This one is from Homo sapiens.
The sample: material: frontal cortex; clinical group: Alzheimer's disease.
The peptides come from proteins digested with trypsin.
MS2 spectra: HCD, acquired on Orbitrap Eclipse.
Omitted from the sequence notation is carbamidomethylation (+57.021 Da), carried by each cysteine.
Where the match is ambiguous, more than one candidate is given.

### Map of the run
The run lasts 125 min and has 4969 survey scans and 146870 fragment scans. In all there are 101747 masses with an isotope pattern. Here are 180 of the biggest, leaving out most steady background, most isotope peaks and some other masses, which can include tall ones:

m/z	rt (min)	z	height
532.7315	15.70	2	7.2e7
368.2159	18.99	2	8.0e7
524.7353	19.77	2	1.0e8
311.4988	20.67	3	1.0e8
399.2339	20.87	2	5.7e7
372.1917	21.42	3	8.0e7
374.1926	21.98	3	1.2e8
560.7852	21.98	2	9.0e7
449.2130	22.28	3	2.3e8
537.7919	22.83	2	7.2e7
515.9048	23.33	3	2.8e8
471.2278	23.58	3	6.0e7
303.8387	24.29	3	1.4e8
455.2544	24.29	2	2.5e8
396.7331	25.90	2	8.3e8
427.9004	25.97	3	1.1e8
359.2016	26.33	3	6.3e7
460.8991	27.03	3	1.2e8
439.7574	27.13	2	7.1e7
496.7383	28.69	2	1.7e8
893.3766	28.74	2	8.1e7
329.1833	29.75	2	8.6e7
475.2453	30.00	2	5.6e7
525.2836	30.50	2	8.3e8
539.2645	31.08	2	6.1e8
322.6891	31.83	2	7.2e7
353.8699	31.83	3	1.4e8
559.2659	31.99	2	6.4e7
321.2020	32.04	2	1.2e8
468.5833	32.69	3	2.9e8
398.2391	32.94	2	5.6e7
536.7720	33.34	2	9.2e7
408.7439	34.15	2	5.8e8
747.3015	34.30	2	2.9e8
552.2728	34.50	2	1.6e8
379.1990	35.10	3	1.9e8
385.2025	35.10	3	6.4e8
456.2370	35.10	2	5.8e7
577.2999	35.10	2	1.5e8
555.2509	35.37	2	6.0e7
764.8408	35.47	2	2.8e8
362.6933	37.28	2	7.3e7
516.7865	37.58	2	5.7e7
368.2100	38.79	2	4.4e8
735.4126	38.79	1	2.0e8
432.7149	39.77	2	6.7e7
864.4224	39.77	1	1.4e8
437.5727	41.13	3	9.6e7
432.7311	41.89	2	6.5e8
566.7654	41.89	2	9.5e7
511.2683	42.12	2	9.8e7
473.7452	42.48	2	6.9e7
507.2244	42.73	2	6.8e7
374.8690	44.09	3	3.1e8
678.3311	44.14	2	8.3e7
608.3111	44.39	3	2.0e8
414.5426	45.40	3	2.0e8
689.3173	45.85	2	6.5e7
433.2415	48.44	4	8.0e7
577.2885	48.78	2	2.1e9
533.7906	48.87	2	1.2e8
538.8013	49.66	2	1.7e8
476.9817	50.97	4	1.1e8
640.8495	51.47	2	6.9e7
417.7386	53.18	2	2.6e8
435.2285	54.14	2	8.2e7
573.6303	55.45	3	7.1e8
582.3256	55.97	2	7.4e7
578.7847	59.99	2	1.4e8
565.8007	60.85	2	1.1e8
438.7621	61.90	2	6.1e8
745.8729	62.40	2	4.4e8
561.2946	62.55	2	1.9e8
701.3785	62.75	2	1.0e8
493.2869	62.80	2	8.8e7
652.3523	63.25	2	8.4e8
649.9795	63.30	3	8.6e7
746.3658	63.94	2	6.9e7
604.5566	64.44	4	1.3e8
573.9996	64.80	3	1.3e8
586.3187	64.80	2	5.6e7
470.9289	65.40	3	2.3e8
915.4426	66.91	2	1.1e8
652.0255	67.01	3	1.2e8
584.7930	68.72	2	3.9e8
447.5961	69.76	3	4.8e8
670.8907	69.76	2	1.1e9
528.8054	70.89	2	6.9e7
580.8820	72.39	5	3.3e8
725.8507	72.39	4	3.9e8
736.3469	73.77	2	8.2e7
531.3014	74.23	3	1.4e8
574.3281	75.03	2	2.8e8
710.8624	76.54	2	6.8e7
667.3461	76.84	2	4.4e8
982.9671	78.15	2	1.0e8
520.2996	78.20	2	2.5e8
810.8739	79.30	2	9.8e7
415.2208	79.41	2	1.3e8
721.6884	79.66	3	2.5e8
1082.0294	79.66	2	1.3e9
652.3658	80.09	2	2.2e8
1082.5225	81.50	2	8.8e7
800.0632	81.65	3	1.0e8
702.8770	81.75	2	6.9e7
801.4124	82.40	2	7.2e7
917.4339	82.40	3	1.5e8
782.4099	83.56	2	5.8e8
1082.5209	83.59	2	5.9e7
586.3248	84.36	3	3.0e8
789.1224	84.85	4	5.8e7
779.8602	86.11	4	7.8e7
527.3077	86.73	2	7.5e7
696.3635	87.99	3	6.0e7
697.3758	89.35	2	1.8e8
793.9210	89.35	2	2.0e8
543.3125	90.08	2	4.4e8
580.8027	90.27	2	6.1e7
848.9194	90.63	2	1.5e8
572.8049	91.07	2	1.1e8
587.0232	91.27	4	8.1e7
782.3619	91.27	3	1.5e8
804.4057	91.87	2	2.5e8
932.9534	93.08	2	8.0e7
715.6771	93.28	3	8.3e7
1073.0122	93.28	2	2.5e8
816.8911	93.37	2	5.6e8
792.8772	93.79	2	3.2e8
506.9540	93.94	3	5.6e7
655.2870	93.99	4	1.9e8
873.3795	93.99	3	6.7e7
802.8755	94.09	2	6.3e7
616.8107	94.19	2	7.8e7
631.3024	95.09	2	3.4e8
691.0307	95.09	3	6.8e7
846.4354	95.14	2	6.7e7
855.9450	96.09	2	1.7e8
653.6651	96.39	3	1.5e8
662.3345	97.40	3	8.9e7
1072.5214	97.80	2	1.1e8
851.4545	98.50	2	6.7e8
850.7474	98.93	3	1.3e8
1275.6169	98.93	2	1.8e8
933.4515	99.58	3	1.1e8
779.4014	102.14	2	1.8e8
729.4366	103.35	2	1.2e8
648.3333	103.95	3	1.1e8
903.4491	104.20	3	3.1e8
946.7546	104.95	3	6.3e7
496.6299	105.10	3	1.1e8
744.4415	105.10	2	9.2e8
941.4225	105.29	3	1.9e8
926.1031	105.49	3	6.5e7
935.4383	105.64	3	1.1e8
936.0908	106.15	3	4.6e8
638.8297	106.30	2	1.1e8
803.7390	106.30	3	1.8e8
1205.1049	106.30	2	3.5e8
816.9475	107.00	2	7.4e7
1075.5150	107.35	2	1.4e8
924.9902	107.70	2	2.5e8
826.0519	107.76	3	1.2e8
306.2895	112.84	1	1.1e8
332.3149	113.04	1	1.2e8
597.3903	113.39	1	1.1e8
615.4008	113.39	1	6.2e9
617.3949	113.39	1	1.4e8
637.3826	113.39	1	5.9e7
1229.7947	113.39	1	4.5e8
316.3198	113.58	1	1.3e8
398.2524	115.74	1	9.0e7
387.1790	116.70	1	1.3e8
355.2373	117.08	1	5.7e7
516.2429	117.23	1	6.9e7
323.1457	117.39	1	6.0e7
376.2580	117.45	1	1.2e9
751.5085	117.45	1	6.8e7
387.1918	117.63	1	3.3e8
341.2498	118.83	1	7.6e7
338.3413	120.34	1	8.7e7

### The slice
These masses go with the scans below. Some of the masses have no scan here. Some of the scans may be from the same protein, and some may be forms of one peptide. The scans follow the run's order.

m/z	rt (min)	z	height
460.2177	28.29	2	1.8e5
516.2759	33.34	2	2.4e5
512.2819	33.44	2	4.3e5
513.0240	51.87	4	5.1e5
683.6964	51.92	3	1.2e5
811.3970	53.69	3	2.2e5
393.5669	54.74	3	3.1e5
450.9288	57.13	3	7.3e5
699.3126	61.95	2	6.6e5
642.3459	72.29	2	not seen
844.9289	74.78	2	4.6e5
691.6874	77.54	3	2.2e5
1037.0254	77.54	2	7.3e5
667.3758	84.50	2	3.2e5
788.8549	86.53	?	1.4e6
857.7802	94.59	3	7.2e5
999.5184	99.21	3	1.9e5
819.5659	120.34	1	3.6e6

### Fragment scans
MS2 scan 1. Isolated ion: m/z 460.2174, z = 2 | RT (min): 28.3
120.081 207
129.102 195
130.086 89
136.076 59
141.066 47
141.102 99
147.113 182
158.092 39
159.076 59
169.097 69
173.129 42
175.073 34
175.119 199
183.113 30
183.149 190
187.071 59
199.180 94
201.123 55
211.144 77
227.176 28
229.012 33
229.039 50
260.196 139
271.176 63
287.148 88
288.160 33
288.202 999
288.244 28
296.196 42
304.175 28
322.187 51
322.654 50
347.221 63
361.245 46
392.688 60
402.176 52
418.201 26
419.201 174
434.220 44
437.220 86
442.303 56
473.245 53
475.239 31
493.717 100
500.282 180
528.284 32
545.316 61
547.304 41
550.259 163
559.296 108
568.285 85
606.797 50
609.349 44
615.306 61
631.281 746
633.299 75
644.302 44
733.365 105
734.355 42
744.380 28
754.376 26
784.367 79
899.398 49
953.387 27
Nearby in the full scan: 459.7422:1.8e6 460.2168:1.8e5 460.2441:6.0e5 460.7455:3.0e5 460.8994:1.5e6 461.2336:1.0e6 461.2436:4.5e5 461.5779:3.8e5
Likeliest peptide: GEGEICVR 65%; alternatively something unlisted 35%
Source protein: Long-chain-fatty-acid--CoA ligase 6 (ACSL6, Q9UKU0), if the peptide is right
Assignments: y1-NH3 = 158.092, a2 = 159.076, y1 = 175.119, b2 = 187.071, y3 = 434.220, y4 = 547.304, y6 = 733.365
Further peaks fit a co-eluting peptide: FRDPDLR (2+, m/z 459.74): y2 = 288.202, b2 = 304.175, b3 = 419.201, y4 = 500.282, y5 = 615.306, b5 = 631.281

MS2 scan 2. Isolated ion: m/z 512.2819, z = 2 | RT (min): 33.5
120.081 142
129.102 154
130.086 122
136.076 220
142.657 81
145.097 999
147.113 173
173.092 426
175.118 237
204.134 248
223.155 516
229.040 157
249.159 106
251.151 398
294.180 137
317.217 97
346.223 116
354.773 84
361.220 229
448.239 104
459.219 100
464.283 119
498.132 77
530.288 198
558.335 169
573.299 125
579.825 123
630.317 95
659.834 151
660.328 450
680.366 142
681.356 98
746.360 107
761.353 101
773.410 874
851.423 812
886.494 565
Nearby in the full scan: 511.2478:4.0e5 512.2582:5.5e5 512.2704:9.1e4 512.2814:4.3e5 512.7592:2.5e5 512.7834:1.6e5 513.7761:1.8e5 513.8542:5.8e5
Likeliest peptide: HLLSPDVSR 99%
Source protein: Voltage-dependent R-type calcium channel subunit alpha-1E (CACNA1E, Q15878)
Assignments: y1 = 175.118, a2 = 223.155, b2 = 251.151, b3-H2O = 346.223, y3 = 361.220, y4-NH3 = 459.219, y5 = 573.299, y6 = 660.328, y7 = 773.410, y8 = 886.494

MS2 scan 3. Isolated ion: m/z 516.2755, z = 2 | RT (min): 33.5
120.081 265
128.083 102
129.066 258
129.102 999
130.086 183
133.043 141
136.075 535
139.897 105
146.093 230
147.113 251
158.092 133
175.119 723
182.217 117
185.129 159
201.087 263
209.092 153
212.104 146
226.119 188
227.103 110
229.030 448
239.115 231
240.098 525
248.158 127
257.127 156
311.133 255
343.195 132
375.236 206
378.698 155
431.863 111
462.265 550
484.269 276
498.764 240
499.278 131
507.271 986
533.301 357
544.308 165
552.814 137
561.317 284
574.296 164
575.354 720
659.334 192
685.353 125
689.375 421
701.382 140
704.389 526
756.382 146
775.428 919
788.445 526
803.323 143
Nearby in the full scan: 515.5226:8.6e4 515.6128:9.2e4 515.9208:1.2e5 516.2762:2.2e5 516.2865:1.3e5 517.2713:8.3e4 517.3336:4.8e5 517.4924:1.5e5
Likeliest peptide: QQAELSSIR 99%
Source protein: Isoform 6 of Pleckstrin homology domain-containing family A member 5 (PLEKHA5, Q9HAU0-6) (or a close relative)
Assignments: y1-NH3 = 158.092, y1 = 175.119, internal AE = 201.087, b2-H2O = 239.115, b2-NH3 = 240.098, b2 = 257.127, b3-NH3 = 311.133, y3 = 375.236, y4 = 462.265, precursor-H2O++ = 507.271, y5 = 575.354, y6 = 704.389, y7 = 775.428

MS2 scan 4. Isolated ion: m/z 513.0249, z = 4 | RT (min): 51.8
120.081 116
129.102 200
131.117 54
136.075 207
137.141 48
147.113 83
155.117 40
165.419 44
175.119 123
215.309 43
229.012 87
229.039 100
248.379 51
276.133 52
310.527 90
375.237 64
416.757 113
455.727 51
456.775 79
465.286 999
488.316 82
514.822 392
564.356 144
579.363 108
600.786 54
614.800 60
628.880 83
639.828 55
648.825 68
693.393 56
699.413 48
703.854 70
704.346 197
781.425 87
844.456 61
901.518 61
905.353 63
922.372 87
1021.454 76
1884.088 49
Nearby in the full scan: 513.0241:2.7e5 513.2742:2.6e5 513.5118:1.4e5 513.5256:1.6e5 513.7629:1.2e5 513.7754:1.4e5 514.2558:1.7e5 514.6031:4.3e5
Likeliest peptide: YKNEEEEVVPPRPPLPR 98%
Source protein: Isoform 6 of Pleckstrin homology domain-containing family A member 5 (PLEKHA5, Q9HAU0-6) (or a close relative)
Assignments: Imm-Y = 136.075, y1 = 175.119, y8+++ = 310.527, y7++ = 416.757, y8-NH3++ = 456.775, y8++ = 465.286, y9++ = 514.822, y10++ = 564.356, y5 = 579.363, b10-NH3++ = 600.786, y11++ = 628.880, y12++ = 693.393, b7-NH3 = 905.353, b7 = 922.372, b8 = 1021.454

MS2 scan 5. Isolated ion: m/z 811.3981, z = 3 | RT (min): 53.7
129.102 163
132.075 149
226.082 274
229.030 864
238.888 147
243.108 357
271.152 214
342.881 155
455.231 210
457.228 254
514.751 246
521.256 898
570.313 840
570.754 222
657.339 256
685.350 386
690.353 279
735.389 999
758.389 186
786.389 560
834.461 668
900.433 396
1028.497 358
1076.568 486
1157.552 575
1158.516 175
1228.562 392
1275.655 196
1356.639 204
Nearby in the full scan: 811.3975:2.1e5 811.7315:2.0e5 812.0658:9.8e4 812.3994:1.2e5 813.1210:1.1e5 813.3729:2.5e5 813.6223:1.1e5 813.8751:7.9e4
Likeliest peptide: RNWISENQEAQNQVTISASEK 99%
Source protein: PEX5-related protein (PEX5L, Q8IYB4)
Assignments: y1-H2O = 129.102, internal NQ = 243.108, b2 = 271.152, b3 = 457.228, b8++ = 514.751, y5 = 521.256, b4 = 570.313, b9-NH3++ = 570.754, b5 = 657.339, y7 = 735.389, b6 = 786.389, y8 = 834.461, b7 = 900.433, b8 = 1028.497, y10 = 1076.568, b9 = 1157.552, b10 = 1228.562, y12 = 1275.655, b11 = 1356.639

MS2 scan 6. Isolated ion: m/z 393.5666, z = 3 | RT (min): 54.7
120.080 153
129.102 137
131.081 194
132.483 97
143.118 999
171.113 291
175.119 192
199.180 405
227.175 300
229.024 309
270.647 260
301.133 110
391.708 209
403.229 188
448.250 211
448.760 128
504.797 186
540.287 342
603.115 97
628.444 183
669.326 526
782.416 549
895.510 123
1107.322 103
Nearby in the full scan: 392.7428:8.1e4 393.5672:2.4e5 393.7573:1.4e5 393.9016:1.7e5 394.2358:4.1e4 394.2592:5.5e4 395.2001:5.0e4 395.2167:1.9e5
Likeliest peptide: AVLLLEHVER 99%
Source protein: Long-chain-fatty-acid--CoA ligase 6 (ACSL6, Q9UKU0)
Assignments: a2 = 143.118, b2 = 171.113, y1 = 175.119, internal LL-CO = 199.180, internal LL = 227.175, y4++ = 270.647, y6++ = 391.708, y3 = 403.229, y7++ = 448.250, y8++ = 504.797, y4 = 540.287, y5 = 669.326, y6 = 782.416, y7 = 895.510

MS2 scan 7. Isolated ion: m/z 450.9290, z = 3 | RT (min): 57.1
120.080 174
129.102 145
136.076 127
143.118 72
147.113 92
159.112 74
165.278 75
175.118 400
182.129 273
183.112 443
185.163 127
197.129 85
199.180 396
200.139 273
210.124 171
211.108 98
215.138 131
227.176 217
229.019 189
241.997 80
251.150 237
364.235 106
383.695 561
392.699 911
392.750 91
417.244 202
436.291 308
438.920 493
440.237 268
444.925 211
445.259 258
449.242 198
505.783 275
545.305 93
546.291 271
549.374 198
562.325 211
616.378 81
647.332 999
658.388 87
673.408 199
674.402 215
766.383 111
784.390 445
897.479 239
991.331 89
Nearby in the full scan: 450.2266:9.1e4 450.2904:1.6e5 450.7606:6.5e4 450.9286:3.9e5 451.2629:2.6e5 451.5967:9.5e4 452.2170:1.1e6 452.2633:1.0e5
Likeliest peptide: QVILLHTELER 99%
Source protein: Dephospho-CoA kinase domain-containing protein (DCAKD, Q8WVC6)
Assignments: y1 = 175.118, internal IL-CO = 199.180, a2 = 200.139, b2-H2O = 210.124, b2-NH3 = 211.108, internal IL = 227.176, internal LH = 251.150, internal LLH = 364.235, y6-H2O++ = 383.695, y6++ = 392.699, y3 = 417.244, b4-H2O = 436.291, y7-H2O++ = 440.237, precursor-H2O+++ = 444.925, precursor-H2O+++ 13C = 445.259, y7++ = 449.242, y8++ = 505.783, y4 = 546.291, b5-H2O = 549.374, y9++ = 562.325, y5 = 647.332, y6-H2O = 766.383, y6 = 784.390, y7 = 897.479

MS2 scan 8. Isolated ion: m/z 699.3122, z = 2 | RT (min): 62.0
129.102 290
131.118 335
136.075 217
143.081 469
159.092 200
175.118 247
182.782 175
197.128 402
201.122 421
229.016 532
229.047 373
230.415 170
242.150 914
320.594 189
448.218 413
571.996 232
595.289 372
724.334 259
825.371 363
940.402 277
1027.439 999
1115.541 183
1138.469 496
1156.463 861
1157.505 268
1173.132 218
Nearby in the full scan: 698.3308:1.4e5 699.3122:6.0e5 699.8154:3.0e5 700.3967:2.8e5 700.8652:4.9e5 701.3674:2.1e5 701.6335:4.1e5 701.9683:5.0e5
Likeliest peptide: AAVESDTEFWDK 99%
Source protein: PEX5-related protein (PEX5L, Q8IYB4)
Assignments: y1-H2O = 129.102, b2 = 143.081, Imm-W = 159.092, b3 = 242.150, y3 = 448.218, y4 = 595.289, y5 = 724.334, y6 = 825.371, y7 = 940.402, y8 = 1027.439, y9-H2O = 1138.469, y9 = 1156.463

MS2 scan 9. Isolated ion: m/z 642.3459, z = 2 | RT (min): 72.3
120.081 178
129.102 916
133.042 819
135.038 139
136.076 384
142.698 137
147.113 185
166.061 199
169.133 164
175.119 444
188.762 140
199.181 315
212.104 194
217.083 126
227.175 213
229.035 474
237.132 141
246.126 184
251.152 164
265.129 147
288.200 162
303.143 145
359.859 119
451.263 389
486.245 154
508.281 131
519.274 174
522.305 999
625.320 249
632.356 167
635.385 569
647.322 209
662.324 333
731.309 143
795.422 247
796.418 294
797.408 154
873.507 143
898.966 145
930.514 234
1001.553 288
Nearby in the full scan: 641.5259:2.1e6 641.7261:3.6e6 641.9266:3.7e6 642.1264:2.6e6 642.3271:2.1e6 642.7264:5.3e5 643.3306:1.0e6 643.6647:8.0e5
Likeliest peptide: NPAAGLIQSAWR 99%
Source protein: Potassium voltage-gated channel subfamily KQT member 2 (KCNQ2, O43526)
Assignments: y1 = 175.119, b2 = 212.104, b3-H2O = 265.129, y4 = 519.274, y5 = 647.322, y7 = 873.507, y8 = 930.514, y9 = 1001.553
Further peaks fit a co-eluting peptide: NSKPVHTTILNPHIHLM[+15.9949]GDESACIAYIR (5+, m/z 641.53): y3 = 451.263, y4 = 522.305, y5 = 635.385, y6 = 795.422

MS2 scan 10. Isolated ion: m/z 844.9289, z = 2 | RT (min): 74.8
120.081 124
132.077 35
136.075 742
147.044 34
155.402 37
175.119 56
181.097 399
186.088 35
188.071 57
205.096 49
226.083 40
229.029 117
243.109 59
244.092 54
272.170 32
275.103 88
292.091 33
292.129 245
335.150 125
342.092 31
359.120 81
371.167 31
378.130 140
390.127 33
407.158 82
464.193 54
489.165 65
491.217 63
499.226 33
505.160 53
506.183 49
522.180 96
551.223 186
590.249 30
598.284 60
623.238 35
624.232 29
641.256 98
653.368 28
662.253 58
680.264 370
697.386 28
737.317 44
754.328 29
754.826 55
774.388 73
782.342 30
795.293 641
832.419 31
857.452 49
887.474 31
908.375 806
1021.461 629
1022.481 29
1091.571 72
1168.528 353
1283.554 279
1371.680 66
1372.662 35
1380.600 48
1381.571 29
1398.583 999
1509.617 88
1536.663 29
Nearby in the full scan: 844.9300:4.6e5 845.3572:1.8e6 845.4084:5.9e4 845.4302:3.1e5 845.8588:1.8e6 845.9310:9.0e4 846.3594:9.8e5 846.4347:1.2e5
Likeliest peptide: NQQQVPHPAISGNIW 45%; alternatively something unlisted 55%
Source protein: PEX5-related protein (PEX5L, Q8IYB4), if the peptide is right
Assignments: y1 = 205.096, b2-NH3 = 226.083, b2 = 243.109, b3 = 371.167, b4 = 499.226, b7 = 832.419, y8 = 857.452, y10 = 1091.571, b13 = 1371.680

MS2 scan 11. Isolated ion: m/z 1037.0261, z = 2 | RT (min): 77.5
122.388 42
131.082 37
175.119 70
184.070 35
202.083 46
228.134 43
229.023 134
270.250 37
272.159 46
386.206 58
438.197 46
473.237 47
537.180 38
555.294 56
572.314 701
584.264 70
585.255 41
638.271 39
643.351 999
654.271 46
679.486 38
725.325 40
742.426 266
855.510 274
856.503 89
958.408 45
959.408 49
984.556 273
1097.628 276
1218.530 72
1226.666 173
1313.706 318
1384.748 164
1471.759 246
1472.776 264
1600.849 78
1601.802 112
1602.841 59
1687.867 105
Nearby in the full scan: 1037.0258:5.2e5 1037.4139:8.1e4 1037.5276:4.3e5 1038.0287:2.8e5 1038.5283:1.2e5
Likeliest peptide: SALNSESASELELVAPTQAR 99%
Source protein: PEX5-related protein (PEX5L, Q8IYB4)
Assignments: a2 = 131.082, y1 = 175.119, internal NS-H2O = 184.070, internal NS = 202.083, internal LN = 228.134, b3 = 272.159, b4 = 386.206, b5 = 473.237, y5-NH3 = 555.294, y5 = 572.314, b6-H2O = 584.264, b6-NH3 = 585.255, y6 = 643.351, y7 = 742.426, y8 = 855.510, b10-H2O = 958.408, b10-NH3 = 959.408, y9 = 984.556, y10 = 1097.628, b12 = 1218.530, y11 = 1226.666, y12 = 1313.706, y13 = 1384.748, y14 = 1471.759, y15 = 1600.849, y16 = 1687.867

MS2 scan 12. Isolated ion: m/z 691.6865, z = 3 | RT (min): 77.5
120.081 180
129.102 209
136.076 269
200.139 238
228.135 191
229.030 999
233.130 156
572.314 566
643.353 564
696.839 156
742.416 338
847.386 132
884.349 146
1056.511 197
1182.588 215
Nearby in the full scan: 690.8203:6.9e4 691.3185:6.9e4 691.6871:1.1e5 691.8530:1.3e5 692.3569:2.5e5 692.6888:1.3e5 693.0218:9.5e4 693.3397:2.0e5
The same neutral mass as scan 11, at another charge and at about the same time. Recurring here: scan 11's y5, y6 and y7.
Likeliest peptide: SALNSESASELELVAPTQAR 60%; alternatively something unlisted 40%
Source protein: PEX5-related protein (PEX5L, Q8IYB4), if the peptide is right
Assignments: y5 = 572.314, y6 = 643.353, y7 = 742.416, b9 = 847.386

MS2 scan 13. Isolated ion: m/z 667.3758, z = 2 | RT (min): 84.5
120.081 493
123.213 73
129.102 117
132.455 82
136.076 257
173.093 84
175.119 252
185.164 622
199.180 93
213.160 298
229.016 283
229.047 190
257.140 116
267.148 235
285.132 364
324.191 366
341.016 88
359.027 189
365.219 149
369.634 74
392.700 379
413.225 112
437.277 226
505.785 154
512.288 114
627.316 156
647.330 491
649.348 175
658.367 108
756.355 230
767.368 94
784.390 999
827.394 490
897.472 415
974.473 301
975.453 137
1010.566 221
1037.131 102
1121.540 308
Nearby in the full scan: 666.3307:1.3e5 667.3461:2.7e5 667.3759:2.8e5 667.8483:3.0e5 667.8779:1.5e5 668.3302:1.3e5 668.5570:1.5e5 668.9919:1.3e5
Against scan 7, the neutral mass is about 17.03 Da lighter. Shared peaks include that scan's y1, y5, y6, y6++, y7 and y8++.
Likeliest peptide: [-17.0265]-QVILLHTELER 99%
Source protein: Dephospho-CoA kinase domain-containing protein (DCAKD, Q8WVC6)
Assignments: y1 = 175.119, b3 = 324.191, y6++ = 392.700, b4 = 437.277, y8++ = 505.785, y5 = 647.330, precursor-H2O++ = 658.367, y6-NH3 = 767.368, y6 = 784.390, y7 = 897.472, y8 = 1010.566

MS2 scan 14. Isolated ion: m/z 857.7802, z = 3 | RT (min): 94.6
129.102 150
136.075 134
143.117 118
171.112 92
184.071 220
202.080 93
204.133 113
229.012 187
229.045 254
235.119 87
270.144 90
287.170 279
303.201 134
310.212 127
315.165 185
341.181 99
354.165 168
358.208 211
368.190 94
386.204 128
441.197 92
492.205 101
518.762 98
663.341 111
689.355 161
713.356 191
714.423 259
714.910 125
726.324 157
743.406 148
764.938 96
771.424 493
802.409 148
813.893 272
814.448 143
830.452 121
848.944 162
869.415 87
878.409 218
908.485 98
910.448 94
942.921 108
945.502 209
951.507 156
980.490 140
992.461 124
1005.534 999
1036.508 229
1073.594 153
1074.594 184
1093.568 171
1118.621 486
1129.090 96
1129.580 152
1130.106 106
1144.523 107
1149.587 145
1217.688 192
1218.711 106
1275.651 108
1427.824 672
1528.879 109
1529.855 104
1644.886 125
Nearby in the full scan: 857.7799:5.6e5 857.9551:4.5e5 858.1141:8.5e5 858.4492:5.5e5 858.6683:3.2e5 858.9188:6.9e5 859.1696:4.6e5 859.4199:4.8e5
Likeliest peptide: GSGLAGGLDEADTPLVLPHPELEVGK 90%
Source protein: Voltage-dependent R-type calcium channel subunit alpha-1E (CACNA1E, Q15878)
Assignments: y1-H2O = 129.102, internal GL-CO = 143.117, internal GL = 171.112, b3-H2O = 184.071, b3 = 202.080, y2 = 204.133, internal PH = 235.119, a4 = 287.170, y3 = 303.201, internal PLV = 310.212, b4 = 315.165, a5 = 358.208, b5-H2O = 368.190, b5 = 386.204, y13++ = 714.423, y14++ = 764.938, y7 = 771.424, y8 = 908.485, y9 = 1005.534, y21++ = 1093.568, y10 = 1118.621, y22++ = 1129.090, b13 = 1144.523, y11 = 1217.688, y13 = 1427.824, y14 = 1528.879

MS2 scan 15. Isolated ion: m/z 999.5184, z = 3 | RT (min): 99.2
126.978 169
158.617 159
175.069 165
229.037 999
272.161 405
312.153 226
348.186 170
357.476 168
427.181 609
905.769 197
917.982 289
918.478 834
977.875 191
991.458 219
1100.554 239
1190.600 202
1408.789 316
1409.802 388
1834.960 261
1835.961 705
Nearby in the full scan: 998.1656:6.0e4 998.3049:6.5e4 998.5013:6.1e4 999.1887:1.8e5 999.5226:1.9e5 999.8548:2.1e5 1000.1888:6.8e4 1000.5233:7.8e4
Likeliest peptide: ATTESTSVTVAIPDVDPLVDSTVVHISNK as its M+1 isotope 60%; alternatively something unlisted 40%
Source protein: Voltage-dependent R-type calcium channel subunit alpha-1E (CACNA1E, Q15878), if the peptide is right
Assignments: y3 = 348.186, y17++ = 917.982, y17++ 13C = 918.478, y13 = 1408.789, y13 13C = 1409.802, y17 = 1834.960, y17 13C = 1835.961

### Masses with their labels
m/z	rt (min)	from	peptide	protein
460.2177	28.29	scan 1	GEGEICVR (uncertain)	ACSL6, if the peptide is right
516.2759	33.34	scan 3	QQAELSSIR	PLEKHA5 (or a close relative)
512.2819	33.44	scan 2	HLLSPDVSR	CACNA1E
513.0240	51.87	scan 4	YKNEEEEVVPPRPPLPR	PLEKHA5 (or a close relative)
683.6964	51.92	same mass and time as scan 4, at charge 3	YKNEEEEVVPPRPPLPR	PLEKHA5 (or a close relative)
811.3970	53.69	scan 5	RNWISENQEAQNQVTISASEK	PEX5L
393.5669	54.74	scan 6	AVLLLEHVER	ACSL6
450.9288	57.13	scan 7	QVILLHTELER	DCAKD
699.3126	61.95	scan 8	AAVESDTEFWDK	PEX5L
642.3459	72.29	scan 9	NPAAGLIQSAWR	KCNQ2
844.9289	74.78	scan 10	NQQQVPHPAISGNIW (only a guess)	PEX5L, if the peptide is right
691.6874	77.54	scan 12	SALNSESASELELVAPTQAR (uncertain)	PEX5L, if the peptide is right
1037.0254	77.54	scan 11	SALNSESASELELVAPTQAR	PEX5L
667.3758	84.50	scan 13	[-17.0265]-QVILLHTELER	DCAKD
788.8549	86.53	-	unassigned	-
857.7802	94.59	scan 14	GSGLAGGLDEADTPLVLPHPELEVGK	CACNA1E
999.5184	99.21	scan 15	ATTESTSVTVAIPDVDPLVDSTVVHISNK as its M+1 isotope (uncertain)	CACNA1E, if the peptide is right
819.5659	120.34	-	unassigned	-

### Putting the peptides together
- Scans 2 and 14: 2 peptides of Voltage-dependent R-type calcium channel subunit alpha-1E (CACNA1E, Q15878). These scans cover residues 992-1017 and 2091-2099 of its 2313 residues. Scan 15 may belong here too.
- Scans 3 and 4: 2 peptides of Isoform 6 of Pleckstrin homology domain-containing family A member 5 (PLEKHA5, Q9HAU0-6). These scans cover residues 635-643 and 900-916 of its 1282 residues. Each could also come from a close relative.
- Scans 5, 8 and 11: 3 peptides of PEX5-related protein (PEX5L, Q8IYB4). These scans cover residues 225-244, 271-282 and 293-313 of its 626 residues. Scans 10 and 12 may belong here too.